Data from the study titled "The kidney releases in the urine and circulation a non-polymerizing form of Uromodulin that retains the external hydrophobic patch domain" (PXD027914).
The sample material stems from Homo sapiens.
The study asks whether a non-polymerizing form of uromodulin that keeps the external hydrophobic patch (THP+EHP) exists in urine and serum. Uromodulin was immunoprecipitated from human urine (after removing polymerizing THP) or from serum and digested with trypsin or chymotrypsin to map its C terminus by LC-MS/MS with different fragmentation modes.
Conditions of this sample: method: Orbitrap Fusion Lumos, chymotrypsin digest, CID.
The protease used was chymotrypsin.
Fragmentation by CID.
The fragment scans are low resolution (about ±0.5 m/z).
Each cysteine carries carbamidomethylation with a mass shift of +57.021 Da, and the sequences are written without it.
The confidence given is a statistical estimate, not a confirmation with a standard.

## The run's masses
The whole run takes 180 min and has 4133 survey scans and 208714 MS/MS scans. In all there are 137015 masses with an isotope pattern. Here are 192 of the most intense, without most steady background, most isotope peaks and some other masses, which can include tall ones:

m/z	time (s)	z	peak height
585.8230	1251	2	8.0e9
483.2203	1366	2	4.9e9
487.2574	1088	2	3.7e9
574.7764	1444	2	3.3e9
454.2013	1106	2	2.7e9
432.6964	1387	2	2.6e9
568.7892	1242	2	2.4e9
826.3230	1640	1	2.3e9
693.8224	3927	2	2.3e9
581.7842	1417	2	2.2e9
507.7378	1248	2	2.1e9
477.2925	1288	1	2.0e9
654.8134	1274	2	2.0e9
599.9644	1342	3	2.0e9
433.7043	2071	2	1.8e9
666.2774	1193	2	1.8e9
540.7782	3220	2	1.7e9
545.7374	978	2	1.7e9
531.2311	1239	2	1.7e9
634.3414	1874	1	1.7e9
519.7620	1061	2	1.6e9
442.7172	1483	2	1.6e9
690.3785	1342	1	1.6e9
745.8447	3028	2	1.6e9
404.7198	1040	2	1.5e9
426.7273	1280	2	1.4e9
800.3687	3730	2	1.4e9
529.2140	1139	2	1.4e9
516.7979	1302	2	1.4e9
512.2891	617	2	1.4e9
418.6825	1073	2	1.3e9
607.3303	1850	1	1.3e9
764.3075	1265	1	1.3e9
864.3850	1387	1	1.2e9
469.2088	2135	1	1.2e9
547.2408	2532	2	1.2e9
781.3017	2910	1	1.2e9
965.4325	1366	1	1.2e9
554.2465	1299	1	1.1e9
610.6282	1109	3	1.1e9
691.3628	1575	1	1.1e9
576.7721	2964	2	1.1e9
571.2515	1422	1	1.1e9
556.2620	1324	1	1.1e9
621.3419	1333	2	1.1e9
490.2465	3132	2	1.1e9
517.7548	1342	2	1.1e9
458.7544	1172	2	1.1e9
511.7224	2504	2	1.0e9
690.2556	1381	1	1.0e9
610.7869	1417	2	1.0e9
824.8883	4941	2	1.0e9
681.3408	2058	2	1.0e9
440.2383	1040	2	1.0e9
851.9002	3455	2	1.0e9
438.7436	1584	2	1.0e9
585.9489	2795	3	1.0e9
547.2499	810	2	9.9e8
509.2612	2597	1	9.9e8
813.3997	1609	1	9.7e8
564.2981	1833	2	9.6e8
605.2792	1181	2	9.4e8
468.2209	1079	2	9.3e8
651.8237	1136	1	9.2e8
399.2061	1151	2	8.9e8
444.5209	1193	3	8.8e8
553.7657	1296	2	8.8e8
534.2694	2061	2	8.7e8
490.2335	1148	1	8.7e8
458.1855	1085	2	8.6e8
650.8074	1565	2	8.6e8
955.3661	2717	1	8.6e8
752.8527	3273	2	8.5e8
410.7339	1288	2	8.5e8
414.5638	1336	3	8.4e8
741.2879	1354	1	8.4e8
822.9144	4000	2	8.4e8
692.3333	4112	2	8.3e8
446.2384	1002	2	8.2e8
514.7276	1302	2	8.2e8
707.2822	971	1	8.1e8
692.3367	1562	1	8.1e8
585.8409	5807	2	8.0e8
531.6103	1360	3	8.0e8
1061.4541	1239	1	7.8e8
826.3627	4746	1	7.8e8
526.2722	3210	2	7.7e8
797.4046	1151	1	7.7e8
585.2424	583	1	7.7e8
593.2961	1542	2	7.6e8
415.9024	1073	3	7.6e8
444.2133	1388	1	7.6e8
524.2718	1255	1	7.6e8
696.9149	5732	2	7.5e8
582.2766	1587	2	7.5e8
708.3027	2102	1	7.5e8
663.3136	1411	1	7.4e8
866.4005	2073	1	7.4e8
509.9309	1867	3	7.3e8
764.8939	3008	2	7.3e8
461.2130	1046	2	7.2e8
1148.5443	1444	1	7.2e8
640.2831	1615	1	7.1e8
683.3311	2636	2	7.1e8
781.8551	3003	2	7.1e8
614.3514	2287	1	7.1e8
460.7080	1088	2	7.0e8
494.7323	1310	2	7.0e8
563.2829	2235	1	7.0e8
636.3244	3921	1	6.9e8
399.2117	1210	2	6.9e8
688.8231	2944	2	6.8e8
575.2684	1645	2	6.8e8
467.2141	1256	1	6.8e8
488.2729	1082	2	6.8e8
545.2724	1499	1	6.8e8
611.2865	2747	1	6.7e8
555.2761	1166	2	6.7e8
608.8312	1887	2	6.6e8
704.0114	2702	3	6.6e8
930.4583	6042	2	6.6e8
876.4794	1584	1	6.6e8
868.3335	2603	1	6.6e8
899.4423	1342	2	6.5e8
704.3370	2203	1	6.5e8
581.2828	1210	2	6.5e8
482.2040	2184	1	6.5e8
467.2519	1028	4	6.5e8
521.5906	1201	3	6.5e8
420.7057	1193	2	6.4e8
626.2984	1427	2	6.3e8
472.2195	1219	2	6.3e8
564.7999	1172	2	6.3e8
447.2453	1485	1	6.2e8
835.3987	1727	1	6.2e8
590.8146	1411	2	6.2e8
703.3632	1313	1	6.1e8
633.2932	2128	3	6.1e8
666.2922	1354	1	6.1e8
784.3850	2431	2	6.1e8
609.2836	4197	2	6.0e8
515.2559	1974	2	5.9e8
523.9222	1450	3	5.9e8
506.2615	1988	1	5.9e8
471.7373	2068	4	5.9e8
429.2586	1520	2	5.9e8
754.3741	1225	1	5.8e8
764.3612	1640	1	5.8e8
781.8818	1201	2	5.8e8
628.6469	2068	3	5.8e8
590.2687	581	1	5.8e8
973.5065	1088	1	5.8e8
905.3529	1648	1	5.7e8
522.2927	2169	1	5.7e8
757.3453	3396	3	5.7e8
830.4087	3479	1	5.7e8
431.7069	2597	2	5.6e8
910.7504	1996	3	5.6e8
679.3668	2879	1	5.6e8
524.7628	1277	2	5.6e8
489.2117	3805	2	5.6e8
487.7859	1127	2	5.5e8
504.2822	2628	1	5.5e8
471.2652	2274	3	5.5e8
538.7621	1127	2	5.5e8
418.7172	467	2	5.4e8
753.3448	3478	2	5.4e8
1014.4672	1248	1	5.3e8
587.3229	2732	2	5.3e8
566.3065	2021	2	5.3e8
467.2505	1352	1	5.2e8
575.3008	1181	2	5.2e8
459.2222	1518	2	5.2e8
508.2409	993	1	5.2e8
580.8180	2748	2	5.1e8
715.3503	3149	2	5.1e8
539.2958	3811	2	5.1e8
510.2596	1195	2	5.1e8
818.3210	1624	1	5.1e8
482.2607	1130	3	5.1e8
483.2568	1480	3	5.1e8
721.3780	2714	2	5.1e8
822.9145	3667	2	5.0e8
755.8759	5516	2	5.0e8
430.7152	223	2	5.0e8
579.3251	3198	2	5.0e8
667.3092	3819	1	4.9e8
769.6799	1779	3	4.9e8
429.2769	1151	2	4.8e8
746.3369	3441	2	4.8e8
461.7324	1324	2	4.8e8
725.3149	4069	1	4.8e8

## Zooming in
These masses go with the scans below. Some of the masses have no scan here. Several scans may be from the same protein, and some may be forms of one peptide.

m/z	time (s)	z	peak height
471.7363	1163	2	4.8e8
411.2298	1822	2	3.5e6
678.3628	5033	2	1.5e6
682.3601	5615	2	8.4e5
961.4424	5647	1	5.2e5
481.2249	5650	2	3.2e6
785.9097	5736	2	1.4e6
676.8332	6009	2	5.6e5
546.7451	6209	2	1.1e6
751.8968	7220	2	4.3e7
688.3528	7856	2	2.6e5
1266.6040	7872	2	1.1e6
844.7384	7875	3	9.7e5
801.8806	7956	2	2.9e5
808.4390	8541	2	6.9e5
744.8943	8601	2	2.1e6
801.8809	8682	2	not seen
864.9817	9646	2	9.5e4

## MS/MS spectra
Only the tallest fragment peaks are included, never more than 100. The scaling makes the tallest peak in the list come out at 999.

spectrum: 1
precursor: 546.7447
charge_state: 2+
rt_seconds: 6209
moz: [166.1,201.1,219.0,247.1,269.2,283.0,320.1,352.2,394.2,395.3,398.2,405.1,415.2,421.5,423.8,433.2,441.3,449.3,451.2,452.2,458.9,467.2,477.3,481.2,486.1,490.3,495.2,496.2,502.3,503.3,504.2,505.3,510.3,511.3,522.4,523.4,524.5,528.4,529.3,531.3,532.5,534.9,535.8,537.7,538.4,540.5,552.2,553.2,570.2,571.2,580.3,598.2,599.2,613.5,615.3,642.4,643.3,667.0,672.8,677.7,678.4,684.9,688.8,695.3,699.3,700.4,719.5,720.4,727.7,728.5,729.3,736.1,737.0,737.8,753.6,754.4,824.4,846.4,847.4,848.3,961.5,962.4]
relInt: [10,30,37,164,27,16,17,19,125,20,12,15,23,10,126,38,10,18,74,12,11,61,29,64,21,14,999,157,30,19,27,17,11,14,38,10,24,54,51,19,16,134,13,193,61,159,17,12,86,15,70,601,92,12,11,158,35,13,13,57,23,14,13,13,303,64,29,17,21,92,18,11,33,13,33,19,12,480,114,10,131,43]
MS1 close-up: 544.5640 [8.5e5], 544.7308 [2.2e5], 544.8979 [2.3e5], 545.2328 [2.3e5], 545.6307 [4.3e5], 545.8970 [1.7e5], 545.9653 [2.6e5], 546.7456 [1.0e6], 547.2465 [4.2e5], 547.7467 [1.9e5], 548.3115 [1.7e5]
Match: MDFGFPEHL
Match probability: 99%
From: Cholesteryl ester transfer protein (CETP, P11597)
Fragment matches: 269.2 (y2), 495.2 (y4), 642.4 (y5), 699.3 (y6), 846.4 (y7), 423.8 (y7^2), 961.5 (y8), 247.1 (b2), 394.2 (b3), 451.2 (b4), 598.2 (b5), 477.3 (y4-18), 433.2 (b4-18), 580.3 (b5-18), 219.0 (a2), 570.2 (a5), 537.7 (p-18^2), 395.3 (b3 M+1), 452.2 (b4 M+1), 496.2 (y4 M+1), 599.2 (b5 M+1), 643.3 (y5 M+1), 700.4 (y6 M+1), 847.4 (y7 M+1), 962.4 (y8 M+1)

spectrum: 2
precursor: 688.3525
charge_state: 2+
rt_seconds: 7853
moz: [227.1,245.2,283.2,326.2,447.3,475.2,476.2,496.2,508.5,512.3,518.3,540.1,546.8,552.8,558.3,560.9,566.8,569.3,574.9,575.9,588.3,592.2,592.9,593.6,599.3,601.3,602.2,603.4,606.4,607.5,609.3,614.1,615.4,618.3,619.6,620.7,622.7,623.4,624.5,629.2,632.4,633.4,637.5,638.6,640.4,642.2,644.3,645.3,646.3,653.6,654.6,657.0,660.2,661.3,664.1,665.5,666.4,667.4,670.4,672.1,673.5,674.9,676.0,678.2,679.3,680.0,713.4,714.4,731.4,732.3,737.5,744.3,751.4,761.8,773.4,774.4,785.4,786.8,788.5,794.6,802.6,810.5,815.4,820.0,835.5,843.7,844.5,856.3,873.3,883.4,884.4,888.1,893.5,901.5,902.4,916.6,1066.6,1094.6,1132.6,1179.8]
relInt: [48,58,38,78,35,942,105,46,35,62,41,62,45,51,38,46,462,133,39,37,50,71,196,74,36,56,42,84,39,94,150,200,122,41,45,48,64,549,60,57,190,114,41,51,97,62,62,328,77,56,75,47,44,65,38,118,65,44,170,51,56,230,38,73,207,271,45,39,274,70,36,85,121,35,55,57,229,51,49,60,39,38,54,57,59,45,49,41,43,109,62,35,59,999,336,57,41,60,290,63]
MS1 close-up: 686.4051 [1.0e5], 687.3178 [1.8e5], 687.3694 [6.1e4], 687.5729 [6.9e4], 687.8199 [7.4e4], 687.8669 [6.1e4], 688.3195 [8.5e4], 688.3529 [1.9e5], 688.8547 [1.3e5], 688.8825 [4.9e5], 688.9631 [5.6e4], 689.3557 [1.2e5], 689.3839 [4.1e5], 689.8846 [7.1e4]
Match: QSMITAVGIPEVM
Match probability: 99%
From: Cholesteryl ester transfer protein (CETP, P11597)
Fragment matches: 475.2 (y4), 588.3 (y5), 645.3 (y6), 744.3 (y7), 815.4 (y8), 916.6 (y9), 632.4 (b6), 731.4 (b7), 788.5 (b8), 901.5 (b9), 713.4 (b7-18), 883.4 (b9-18), 679.3 (p-18^2), 476.2 (y4 M+1), 646.3 (y6 M+1), 732.3 (b7 M+1), 902.4 (b9 M+1)

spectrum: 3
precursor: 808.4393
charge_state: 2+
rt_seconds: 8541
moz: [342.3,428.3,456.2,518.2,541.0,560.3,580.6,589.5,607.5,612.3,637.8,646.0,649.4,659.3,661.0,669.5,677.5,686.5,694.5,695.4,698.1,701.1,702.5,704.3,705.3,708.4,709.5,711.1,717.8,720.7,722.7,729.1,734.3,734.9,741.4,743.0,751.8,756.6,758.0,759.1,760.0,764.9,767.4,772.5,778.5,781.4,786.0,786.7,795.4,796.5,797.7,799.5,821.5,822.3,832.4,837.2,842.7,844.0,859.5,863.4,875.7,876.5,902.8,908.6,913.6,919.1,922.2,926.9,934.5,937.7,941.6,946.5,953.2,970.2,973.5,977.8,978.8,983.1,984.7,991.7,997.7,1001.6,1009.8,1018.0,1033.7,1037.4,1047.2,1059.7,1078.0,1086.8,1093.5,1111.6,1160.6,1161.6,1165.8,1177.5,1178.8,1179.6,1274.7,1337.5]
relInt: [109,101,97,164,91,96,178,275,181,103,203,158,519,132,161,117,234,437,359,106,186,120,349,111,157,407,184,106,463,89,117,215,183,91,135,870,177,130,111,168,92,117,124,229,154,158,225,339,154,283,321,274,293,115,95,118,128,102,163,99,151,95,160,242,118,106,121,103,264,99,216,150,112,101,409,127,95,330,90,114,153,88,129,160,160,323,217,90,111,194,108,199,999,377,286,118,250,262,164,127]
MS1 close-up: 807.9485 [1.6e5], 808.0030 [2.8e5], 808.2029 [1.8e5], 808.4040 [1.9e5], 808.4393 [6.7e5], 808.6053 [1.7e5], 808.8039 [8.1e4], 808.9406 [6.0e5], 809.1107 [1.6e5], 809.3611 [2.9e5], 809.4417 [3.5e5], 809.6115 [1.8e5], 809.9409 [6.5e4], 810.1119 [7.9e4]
Match: DIINPEIITRDGFL
Match probability: 99%
From: Cholesteryl ester transfer protein (CETP, P11597)
Fragment matches: 607.5 (y5), 708.4 (y6), 821.5 (y7), 934.5 (y8), 1160.6 (y10), 1274.7 (y11), 694.5 (y12^2), 342.3 (b3), 456.2 (b4), 795.4 (b7), 908.6 (b8), 1165.8 (b10), 743.0 (b13^2), 428.3 (a4), 799.5 (p-18^2), 709.5 (y6 M+1), 822.3 (y7 M+1), 1161.6 (y10 M+1)

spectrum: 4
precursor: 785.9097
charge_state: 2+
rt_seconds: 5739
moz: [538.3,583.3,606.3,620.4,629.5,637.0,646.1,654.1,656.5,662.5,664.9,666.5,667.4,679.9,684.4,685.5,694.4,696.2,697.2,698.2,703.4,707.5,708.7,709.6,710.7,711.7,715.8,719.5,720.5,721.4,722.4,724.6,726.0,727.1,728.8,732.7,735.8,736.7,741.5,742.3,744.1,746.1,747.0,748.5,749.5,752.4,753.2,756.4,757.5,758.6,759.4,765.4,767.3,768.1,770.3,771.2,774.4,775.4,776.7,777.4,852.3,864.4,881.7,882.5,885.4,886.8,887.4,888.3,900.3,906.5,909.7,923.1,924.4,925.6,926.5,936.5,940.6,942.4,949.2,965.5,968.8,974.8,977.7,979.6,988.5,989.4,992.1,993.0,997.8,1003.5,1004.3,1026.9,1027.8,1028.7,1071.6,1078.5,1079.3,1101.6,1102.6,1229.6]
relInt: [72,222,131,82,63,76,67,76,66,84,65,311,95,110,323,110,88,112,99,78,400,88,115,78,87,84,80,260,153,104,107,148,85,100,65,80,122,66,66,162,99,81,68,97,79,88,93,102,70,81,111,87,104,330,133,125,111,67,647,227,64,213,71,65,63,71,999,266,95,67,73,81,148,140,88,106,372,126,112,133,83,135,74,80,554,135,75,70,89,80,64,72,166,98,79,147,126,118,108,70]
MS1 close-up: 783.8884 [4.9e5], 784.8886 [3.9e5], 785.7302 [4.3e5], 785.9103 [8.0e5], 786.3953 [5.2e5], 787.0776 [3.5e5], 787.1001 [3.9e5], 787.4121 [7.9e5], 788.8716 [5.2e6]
Match: VLEQLTPALHSTN(deam)F
Match probability: 95%
From: Interleukin-18-binding protein (IL18BP, O95998)
Fragment matches: 606.3 (y5), 887.4 (y8), 988.5 (y9), 1101.6 (y10), 1229.6 (y11), 679.9 (y12^2), 583.3 (b5), 684.4 (b6), 852.3 (b8), 965.5 (b9), 703.4 (b13^2), 656.5 (a6), 776.7 (p-18^2), 685.5 (b6 M+1), 888.3 (y8 M+1), 989.4 (y9 M+1)

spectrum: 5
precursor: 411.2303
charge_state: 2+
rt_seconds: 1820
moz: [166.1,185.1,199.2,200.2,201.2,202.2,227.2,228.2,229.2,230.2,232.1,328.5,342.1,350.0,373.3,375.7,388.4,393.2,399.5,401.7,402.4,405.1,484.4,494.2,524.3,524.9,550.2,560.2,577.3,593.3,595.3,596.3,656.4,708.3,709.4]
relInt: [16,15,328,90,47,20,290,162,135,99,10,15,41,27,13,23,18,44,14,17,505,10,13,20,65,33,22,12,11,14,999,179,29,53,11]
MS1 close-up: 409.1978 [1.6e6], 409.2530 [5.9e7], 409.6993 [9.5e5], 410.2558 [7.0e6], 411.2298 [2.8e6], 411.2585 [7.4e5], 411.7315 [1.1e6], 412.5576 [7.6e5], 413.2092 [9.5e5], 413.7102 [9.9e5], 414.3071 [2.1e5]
Match: IITRDGF
Match probability: 99%
From: Cholesteryl ester transfer protein (CETP, P11597) (or a close relative)
Fragment matches: 166.1 (y1), 595.3 (y5), 708.3 (y6), 227.2 (b2), 484.4 (b4), 656.4 (b6), 199.2 (a2), 402.4 (p-18^2), 596.3 (y5 M+1), 709.4 (y6 M+1)

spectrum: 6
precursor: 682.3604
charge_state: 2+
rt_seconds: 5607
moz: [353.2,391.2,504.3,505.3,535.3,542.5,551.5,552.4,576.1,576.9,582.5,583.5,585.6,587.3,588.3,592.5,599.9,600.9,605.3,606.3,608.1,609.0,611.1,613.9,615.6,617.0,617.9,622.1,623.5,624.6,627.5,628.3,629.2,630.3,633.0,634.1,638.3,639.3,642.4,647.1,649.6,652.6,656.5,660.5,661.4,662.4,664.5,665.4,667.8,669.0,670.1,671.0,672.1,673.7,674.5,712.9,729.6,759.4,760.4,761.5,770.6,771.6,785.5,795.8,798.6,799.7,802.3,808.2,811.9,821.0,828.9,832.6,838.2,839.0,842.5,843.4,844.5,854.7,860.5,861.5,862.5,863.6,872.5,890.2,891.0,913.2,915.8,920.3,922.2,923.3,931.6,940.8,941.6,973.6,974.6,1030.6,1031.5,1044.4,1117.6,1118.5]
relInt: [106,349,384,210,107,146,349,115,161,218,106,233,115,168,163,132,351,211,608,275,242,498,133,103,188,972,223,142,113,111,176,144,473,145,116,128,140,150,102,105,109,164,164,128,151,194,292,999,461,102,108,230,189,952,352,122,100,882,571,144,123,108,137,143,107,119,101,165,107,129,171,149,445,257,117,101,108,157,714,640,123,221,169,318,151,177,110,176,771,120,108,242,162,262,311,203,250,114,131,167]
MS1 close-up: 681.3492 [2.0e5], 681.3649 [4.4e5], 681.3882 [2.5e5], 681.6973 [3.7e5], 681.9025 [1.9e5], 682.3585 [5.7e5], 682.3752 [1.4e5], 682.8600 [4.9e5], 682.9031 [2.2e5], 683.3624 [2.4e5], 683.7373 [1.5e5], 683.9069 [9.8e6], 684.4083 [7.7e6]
Match: DFQITPKTVSN(deam)L
Match probability: 95%
From: Cholesteryl ester transfer protein (CETP, P11597)
Fragment matches: 662.4 (y6), 759.4 (y7), 860.5 (y8), 973.6 (y9), 551.5 (y10^2), 391.2 (b3), 504.3 (b4), 605.3 (b5), 1030.6 (b9), 1117.6 (b10), 617.0 (b11^2), 842.5 (y8-18), 587.3 (b5-18), 673.7 (p-18^2), 606.3 (b5 M+1)

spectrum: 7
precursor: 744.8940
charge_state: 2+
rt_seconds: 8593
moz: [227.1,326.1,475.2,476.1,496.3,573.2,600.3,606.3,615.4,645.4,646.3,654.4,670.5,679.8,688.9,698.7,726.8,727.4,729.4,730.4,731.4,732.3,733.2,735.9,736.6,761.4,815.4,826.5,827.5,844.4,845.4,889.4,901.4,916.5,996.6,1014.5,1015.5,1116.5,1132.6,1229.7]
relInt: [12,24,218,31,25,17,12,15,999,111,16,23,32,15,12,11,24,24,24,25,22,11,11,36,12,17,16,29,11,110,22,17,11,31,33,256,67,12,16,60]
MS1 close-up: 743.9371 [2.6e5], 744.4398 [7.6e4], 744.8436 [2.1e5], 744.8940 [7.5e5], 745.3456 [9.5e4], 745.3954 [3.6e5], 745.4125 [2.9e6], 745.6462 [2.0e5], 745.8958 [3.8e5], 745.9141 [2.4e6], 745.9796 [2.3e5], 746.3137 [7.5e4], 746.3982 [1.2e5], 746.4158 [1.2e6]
Compared with scan 2, this peptide measures about 113.08 Da heavier. The peaks in common include that scan's y4, y6 and y9. Shifted by that mass: that scan's b7 to 844.4 (b8 here), b8 to 901.4 (b9 here), b9 to 1014.5 (b10 here).
Match: LQSMITAVGIPEVM
Match probability: 90%
From: Cholesteryl ester transfer protein (CETP, P11597)
Fragment matches: 475.2 (y4), 645.4 (y6), 916.5 (y9), 844.4 (b8), 901.4 (b9), 1014.5 (b10), 1229.7 (y12-18), 615.4 (y12-18^2), 727.4 (b7-18), 826.5 (b8-18), 996.6 (b10-18), 735.9 (p-18^2), 476.1 (y4 M+1), 845.4 (b8 M+1), 1015.5 (b10 M+1)

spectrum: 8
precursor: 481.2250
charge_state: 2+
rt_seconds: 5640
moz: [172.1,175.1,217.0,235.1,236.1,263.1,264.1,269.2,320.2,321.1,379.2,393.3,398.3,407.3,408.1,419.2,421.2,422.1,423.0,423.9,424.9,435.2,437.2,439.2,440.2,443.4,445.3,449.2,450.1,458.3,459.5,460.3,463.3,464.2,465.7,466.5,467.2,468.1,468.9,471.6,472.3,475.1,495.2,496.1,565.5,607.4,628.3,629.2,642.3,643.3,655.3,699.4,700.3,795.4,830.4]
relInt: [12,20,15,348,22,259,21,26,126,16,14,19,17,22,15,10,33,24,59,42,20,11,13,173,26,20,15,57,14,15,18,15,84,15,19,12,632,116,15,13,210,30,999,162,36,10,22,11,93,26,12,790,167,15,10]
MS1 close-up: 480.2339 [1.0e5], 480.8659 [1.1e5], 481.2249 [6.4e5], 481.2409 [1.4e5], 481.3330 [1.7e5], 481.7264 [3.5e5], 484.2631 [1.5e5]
Compared with scan 1, this peptide measures about 131.04 Da lighter. Shared peaks include that scan's y2, y4, y5 and y6. Moved by the same mass: scan 1's b3 to 263.1 (b2 here), b4 to 320.2 (b3 here), b5 to 467.2 (b4 here).
Match: DFGFPEHL
Match probability: 99%
From: Cholesteryl ester transfer protein (CETP, P11597)
Fragment matches: 269.2 (y2), 495.2 (y4), 642.3 (y5), 699.4 (y6), 263.1 (b2), 320.2 (b3), 467.2 (b4), 449.2 (b4-18), 235.1 (a2), 439.2 (a4), 472.3 (p-18^2), 450.1 (b4-18 M+1), 468.1 (b4 M+1), 496.1 (y4 M+1), 643.3 (y5 M+1), 700.3 (y6 M+1)

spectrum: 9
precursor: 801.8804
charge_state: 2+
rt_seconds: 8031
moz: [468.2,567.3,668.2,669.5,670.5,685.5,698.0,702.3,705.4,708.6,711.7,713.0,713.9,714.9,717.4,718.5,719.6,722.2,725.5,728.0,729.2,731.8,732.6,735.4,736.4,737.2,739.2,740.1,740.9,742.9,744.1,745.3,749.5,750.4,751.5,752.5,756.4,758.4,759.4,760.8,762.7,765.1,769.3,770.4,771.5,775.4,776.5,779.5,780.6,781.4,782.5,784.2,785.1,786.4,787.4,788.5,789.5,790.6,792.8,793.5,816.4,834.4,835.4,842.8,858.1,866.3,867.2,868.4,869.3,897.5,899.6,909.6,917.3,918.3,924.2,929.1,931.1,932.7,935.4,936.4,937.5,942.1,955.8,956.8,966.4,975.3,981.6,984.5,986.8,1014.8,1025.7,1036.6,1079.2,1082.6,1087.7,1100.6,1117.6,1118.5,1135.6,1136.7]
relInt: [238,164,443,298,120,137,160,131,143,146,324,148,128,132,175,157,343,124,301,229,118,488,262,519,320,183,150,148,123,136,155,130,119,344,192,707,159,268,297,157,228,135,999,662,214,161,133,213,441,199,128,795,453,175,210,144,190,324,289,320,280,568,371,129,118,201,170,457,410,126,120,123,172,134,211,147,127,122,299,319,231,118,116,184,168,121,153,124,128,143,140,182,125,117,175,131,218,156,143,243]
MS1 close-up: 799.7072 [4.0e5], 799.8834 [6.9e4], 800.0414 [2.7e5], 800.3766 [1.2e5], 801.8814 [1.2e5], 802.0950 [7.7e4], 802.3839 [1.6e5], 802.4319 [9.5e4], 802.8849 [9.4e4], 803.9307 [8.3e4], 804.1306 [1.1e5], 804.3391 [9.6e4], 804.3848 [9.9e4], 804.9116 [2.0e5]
Match: TFEEDIVTTVQASY
Match probability: 90%
From: Cholesteryl ester transfer protein (CETP, P11597)
Fragment matches: 468.2 (y4), 567.3 (y5), 668.2 (y6), 769.3 (y7), 868.4 (y8), 981.6 (y9), 735.4 (b6), 834.4 (b7), 935.4 (b8), 1135.6 (b10), 792.8 (p-18^2), 736.4 (b6 M+1), 835.4 (b7 M+1)

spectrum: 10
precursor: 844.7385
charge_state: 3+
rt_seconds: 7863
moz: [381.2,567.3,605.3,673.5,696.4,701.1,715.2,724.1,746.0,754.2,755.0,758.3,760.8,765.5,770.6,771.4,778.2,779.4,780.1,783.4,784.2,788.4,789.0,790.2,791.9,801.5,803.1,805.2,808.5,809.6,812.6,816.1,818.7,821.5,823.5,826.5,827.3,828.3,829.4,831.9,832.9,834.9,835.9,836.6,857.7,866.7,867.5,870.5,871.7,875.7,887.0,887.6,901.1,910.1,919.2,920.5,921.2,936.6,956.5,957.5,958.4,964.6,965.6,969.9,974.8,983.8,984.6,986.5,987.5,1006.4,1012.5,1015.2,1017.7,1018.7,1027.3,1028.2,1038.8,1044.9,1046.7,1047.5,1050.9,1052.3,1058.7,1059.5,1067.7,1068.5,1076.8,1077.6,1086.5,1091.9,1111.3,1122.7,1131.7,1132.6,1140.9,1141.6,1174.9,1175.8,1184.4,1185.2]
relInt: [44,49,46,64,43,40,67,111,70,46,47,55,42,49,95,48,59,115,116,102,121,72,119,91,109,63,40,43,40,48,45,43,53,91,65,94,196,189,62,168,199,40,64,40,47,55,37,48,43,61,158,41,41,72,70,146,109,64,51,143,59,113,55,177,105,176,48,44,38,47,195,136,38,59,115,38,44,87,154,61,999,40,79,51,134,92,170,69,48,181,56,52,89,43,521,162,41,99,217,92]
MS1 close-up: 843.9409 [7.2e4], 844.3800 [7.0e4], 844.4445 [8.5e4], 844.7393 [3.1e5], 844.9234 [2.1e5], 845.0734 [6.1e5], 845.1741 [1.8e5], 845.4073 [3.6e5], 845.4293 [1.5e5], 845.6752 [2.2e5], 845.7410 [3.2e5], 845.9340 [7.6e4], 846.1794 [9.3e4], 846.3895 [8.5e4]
Match: DFQITPKTVSN(deam)LTESSSESVQSF
Match probability: 95%
From: Cholesteryl ester transfer protein (CETP, P11597)
Fragment matches: 381.2 (y3), 567.3 (y5), 696.4 (y6), 783.4 (y7), 870.5 (y8), 957.5 (y9), 1086.5 (y10), 964.6 (y18^2), 1015.2 (y19^2), 605.3 (b5), 724.1 (b13^2), 831.9 (b15^2), 983.8 (b18^2), 1027.3 (b19^2), 1076.8 (b20^2), 1140.9 (b21^2), 1184.4 (b22^2), 1012.5 (b9-18), 779.4 (b14-18^2), 1067.7 (b20-18^2), 1131.7 (b21-18^2), 958.4 (y9 M+1)

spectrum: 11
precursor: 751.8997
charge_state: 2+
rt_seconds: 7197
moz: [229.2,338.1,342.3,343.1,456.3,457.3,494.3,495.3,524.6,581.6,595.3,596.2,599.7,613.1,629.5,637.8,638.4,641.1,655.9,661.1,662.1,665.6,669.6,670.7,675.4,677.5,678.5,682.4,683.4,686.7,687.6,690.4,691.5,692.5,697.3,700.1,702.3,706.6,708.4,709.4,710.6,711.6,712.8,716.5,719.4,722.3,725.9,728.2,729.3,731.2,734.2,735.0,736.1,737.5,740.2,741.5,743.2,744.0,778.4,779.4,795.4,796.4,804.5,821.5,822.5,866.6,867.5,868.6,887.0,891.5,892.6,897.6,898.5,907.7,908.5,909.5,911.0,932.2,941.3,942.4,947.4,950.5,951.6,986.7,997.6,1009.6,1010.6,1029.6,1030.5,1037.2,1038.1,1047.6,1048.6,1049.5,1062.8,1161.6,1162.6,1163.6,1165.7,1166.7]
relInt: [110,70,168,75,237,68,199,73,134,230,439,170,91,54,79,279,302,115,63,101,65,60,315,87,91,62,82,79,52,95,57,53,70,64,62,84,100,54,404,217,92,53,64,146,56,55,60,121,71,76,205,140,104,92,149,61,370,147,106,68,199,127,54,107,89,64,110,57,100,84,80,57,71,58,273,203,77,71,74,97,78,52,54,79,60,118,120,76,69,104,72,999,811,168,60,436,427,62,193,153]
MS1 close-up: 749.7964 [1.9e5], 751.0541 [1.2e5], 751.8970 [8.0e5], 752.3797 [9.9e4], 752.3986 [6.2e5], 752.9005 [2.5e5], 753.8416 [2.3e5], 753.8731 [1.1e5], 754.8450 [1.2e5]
Compared with scan 3, the neutral mass is about 113.08 Da lighter. Shared peaks include that scan's b3, b4, b7, b8 and b10. Shifted by that mass: that scan's y5 to 494.3 (y4 here), y6 to 595.3 (y5 here), y7 to 708.4 (y6 here), y8 to 821.5 (y7 here), y10 to 1047.6 (y9 here).
Match: DIINPEIITRDGF
Match probability: 99%
From: Cholesteryl ester transfer protein (CETP, P11597)
Fragment matches: 338.1 (y3), 494.3 (y4), 595.3 (y5), 708.4 (y6), 821.5 (y7), 950.5 (y8), 1047.6 (y9), 524.6 (y9^2), 1161.6 (y10), 581.6 (y10^2), 229.2 (b2), 342.3 (b3), 456.3 (b4), 682.4 (b6), 795.4 (b7), 908.5 (b8), 1009.6 (b9), 1165.7 (b10), 669.6 (b12^2), 690.4 (y6-18), 804.5 (y7-17), 1029.6 (y9-18), 778.4 (b7-17), 891.5 (b8-17), 743.2 (p-18^2), 457.3 (b4 M+1), 495.3 (y4 M+1), 596.2 (y5 M+1), 709.4 (y6 M+1), 779.4 (b7-17 M+1), 796.4 (b7 M+1), 909.5 (b8 M+1), 1048.6 (y9 M+1), 1166.7 (b10 M+1)

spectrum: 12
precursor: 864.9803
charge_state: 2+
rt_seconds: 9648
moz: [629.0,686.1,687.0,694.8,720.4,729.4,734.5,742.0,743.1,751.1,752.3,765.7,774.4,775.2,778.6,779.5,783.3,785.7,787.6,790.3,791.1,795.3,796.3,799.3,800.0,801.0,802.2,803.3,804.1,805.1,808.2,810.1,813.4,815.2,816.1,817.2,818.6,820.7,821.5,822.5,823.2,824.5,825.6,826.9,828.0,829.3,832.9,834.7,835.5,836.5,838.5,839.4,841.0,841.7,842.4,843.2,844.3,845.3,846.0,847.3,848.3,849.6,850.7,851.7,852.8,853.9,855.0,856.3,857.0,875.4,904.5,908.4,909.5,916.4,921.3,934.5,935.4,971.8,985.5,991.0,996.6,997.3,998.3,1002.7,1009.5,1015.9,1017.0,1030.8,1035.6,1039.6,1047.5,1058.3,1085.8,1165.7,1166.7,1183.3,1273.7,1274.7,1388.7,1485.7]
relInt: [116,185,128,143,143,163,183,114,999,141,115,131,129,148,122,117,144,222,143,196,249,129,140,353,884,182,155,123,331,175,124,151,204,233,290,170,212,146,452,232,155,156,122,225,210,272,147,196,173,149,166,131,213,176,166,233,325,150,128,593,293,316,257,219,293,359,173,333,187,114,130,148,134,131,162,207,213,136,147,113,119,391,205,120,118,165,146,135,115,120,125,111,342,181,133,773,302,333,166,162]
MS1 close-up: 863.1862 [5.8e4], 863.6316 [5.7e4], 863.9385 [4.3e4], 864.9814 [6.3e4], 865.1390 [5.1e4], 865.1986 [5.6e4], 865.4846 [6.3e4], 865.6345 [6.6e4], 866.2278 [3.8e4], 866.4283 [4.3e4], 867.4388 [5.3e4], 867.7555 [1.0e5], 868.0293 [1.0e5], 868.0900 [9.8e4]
Against scan 3, the neutral mass is about 113.08 Da heavier. Recurring here: scan 3's b7, b8, b10 and b13^2. Shifted by that mass: that scan's y5 to 720.4 (y6 here), y6 to 821.5 (y7 here), y7 to 934.5 (y8 here), y8 to 1047.5 (y9 here), y10 to 1273.7 (y11 here).
Match: DIINPEIITRDGFLL
Match probability: 99%
From: Cholesteryl ester transfer protein (CETP, P11597)
Fragment matches: 720.4 (y6), 821.5 (y7), 934.5 (y8), 1047.5 (y9), 1273.7 (y11), 795.3 (b7), 908.4 (b8), 1009.5 (b9), 1165.7 (b10), 743.1 (b13^2), 799.3 (b14^2), 856.3 (p-18^2), 822.5 (y7 M+1), 1166.7 (b10 M+1)

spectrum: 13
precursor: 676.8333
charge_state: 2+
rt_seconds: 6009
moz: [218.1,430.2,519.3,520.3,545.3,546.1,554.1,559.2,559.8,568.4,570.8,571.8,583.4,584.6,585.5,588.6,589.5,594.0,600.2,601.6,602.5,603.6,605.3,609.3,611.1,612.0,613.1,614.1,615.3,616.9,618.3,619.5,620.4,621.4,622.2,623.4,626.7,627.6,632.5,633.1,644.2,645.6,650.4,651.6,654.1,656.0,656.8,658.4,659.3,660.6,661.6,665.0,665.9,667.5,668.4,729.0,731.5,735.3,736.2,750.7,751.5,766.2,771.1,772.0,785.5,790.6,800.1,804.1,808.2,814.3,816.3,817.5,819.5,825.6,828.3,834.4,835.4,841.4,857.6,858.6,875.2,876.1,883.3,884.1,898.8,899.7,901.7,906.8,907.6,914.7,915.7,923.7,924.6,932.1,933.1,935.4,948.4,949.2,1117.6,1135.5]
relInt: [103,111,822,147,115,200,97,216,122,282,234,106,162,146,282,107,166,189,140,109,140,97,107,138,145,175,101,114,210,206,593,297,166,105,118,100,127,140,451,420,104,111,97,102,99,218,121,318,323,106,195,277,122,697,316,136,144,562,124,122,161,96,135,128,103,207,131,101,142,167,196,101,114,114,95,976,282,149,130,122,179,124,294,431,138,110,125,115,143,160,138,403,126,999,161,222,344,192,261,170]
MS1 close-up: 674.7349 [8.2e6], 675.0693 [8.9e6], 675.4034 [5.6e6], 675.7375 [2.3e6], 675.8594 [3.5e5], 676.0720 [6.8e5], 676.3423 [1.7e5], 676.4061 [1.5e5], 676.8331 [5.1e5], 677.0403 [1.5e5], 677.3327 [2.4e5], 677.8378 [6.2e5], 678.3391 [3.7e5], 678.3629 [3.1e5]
Against scan 9, this peptide measures about 250.09 Da lighter. Recurring here: that scan's b6, b7, b8 and b10. Shifted by that mass: that scan's y4 to 218.1 (y2 here), y7 to 519.3 (y5 here), y8 to 618.3 (y6 here), y9 to 731.5 (y7 here).
Match: TFEEDIVTTVQA
Match probability: 90%
From: Cholesteryl ester transfer protein (CETP, P11597)
Fragment matches: 218.1 (y2), 519.3 (y5), 618.3 (y6), 731.5 (y7), 622.2 (b5), 735.3 (b6), 834.4 (b7), 935.4 (b8), 1135.5 (b10), 816.3 (b7-18), 1117.6 (b10-18), 667.5 (p-18^2), 520.3 (y5 M+1), 619.5 (y6 M+1), 736.2 (b6 M+1), 817.5 (b7-18 M+1), 835.4 (b7 M+1)

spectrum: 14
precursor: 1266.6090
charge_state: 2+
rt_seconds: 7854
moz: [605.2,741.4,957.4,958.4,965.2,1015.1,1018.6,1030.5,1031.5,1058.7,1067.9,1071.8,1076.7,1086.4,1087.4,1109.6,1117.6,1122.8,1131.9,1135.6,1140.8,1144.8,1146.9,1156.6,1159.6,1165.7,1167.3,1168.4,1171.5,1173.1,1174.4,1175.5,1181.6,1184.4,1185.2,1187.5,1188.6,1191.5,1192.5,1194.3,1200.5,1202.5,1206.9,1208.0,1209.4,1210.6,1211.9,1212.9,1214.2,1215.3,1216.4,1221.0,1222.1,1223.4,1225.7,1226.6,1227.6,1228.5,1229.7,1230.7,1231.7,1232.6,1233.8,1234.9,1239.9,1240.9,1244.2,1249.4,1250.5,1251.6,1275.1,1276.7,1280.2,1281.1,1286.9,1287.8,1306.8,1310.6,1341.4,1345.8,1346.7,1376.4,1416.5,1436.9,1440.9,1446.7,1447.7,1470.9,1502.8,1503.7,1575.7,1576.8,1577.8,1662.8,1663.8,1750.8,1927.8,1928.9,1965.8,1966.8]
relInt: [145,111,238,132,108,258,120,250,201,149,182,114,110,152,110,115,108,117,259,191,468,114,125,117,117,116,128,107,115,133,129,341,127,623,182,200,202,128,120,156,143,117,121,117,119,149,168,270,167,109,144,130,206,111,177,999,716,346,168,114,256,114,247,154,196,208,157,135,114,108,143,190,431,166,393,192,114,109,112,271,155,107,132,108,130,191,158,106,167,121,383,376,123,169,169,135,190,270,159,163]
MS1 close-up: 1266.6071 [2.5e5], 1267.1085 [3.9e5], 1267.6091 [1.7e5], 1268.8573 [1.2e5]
Same neutral mass as scan 10, at another charge and at about the same time. Shared peaks include that scan's b5, b21^2, b22^2, y9, y10 and y19^2.
Match: DFQITPKTVSN(deam)LTESSSESVQSF
Match probability: 95%
From: Cholesteryl ester transfer protein (CETP, P11597)
Fragment matches: 957.4 (y9), 1086.4 (y10), 1187.5 (y11), 1502.8 (y14), 1927.8 (y18), 1015.1 (y19^2), 1071.8 (y20^2), 1135.6 (y21^2), 605.2 (b5), 1030.5 (b9), 1117.6 (b10), 1345.8 (b12), 1446.7 (b13), 1575.7 (b14), 1662.8 (b15), 1965.8 (b18), 1140.8 (b21^2), 1184.4 (b22^2), 958.4 (y9 M+1), 1031.5 (b9 M+1), 1087.4 (y10 M+1), 1346.7 (b12 M+1), 1447.7 (b13 M+1), 1503.7 (y14 M+1), 1576.8 (b14 M+1), 1663.8 (b15 M+1), 1928.9 (y18 M+1), 1966.8 (b18 M+1)

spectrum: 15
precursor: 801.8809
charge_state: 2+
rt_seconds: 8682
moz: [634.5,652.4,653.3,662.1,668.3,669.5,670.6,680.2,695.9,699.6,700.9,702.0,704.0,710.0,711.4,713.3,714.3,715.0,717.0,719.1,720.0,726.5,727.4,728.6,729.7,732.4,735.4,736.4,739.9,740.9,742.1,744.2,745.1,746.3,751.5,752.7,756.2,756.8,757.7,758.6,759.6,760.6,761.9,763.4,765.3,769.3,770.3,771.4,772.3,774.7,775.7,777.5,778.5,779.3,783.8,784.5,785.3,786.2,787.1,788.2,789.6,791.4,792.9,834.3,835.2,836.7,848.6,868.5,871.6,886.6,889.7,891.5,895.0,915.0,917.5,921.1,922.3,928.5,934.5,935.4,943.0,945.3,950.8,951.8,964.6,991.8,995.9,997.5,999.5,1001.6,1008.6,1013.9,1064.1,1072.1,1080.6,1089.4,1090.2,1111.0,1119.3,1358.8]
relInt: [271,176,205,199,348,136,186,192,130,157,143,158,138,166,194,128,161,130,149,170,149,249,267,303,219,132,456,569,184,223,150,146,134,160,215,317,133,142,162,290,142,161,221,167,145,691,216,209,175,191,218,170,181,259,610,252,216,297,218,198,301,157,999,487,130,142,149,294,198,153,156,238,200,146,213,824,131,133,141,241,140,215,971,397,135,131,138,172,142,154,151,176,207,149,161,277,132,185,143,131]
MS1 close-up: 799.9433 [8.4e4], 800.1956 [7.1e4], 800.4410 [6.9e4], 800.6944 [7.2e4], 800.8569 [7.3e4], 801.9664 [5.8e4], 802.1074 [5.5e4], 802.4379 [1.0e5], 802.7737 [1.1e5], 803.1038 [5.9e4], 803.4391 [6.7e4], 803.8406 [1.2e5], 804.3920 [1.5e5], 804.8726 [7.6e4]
Same precursor as scan 9, but 11 min later. Shared peaks include scan 9's b6, b7, b8, y6, y7 and y8.
Match: TFEEDIVTTVQASY
Match probability: 60%
Alternative assignments: another sequence or form, probability 40%
From: Cholesteryl ester transfer protein (CETP, P11597), if the peptide is right
Fragment matches: 668.3 (y6), 769.3 (y7), 868.5 (y8), 735.4 (b6), 834.3 (b7), 935.4 (b8), 792.9 (p-18^2), 669.5 (y6 M+1), 770.3 (y7 M+1), 835.2 (b7 M+1)

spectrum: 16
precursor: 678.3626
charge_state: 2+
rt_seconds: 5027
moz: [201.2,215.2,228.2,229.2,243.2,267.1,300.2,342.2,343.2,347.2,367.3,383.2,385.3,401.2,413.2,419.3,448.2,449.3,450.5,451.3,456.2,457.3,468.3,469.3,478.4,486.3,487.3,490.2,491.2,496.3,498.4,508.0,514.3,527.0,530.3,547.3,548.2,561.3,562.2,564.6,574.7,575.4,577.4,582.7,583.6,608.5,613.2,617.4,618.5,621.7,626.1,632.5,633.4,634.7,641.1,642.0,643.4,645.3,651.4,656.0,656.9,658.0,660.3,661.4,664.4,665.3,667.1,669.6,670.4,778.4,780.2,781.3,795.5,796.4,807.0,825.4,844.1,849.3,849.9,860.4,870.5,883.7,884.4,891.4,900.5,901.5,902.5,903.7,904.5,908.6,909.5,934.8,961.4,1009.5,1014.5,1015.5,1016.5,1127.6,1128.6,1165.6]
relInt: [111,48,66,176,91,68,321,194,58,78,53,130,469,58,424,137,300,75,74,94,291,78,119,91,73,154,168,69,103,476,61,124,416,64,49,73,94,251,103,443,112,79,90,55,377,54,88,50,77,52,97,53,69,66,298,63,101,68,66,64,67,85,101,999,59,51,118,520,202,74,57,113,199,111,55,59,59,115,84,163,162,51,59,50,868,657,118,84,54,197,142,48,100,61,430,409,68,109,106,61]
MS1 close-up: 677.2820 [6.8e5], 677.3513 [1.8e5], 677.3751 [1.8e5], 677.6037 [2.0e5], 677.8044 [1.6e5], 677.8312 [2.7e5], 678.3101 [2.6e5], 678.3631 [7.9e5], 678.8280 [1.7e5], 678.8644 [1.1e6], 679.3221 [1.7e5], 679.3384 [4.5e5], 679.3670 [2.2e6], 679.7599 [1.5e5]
Relative to scan 11, the neutral mass is about 147.07 Da lighter. Recurring here: that scan's b2, b3, b4, b7, b8, b9 and b10. Shifted by that mass: scan 11's y4 to 347.2 (y3 here), y5 to 448.2 (y4 here), y6 to 561.3 (y5 here), y9 to 900.5 (y8 here), y10 to 1014.5 (y9 here).
Match: DIINPEIITRDG
Match probability: 99%
From: Cholesteryl ester transfer protein (CETP, P11597)
Fragment matches: 347.2 (y3), 448.2 (y4), 561.3 (y5), 900.5 (y8), 1014.5 (y9), 508.0 (y9^2), 1127.6 (y10), 564.6 (y10^2), 229.2 (b2), 342.2 (b3), 456.2 (b4), 795.5 (b7), 908.6 (b8), 1009.5 (b9), 1165.6 (b10), 583.6 (b10^2), 641.1 (b11^2), 664.4 (b6-18), 778.4 (b7-17), 201.2 (a2), 669.6 (p-18^2), 449.3 (y4 M+1), 457.3 (b4 M+1), 562.2 (y5 M+1), 796.4 (b7 M+1), 909.5 (b8 M+1)

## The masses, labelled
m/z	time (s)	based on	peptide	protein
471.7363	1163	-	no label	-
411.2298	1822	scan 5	IITRDGF	CETP (or a close relative)
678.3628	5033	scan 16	DIINPEIITRDG	CETP
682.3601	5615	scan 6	DFQITPKTVSN(deam)L	CETP
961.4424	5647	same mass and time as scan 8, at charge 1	DFGFPEHL	CETP
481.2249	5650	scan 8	DFGFPEHL	CETP
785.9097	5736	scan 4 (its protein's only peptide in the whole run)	VLEQLTPALHSTN(deam)F	IL18BP (rests on one peptide)
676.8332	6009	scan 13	TFEEDIVTTVQA	CETP
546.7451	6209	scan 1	MDFGFPEHL	CETP
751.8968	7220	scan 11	DIINPEIITRDGF	CETP
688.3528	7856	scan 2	QSMITAVGIPEVM	CETP
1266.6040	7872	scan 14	DFQITPKTVSN(deam)LTESSSESVQSF	CETP
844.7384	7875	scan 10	DFQITPKTVSN(deam)LTESSSESVQSF	CETP
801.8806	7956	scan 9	TFEEDIVTTVQASY	CETP
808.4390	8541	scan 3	DIINPEIITRDGFL	CETP
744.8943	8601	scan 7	LQSMITAVGIPEVM	CETP
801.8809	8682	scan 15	TFEEDIVTTVQASY (uncertain)	CETP, if the peptide is right
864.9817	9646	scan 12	DIINPEIITRDGFLL	CETP

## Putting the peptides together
- Scans 1, 2, 3, 5, 6, 7, 8, 9, 10, 11, 12, 13, 14 and 16: 13 peptides of Cholesteryl ester transfer protein (CETP, P11597). These scans cover residues 379-392, 403-439, 459-473 and 476-484 of its 493 residues. 1 of the peptides could also come from a close relative. Scan 15 may belong here too.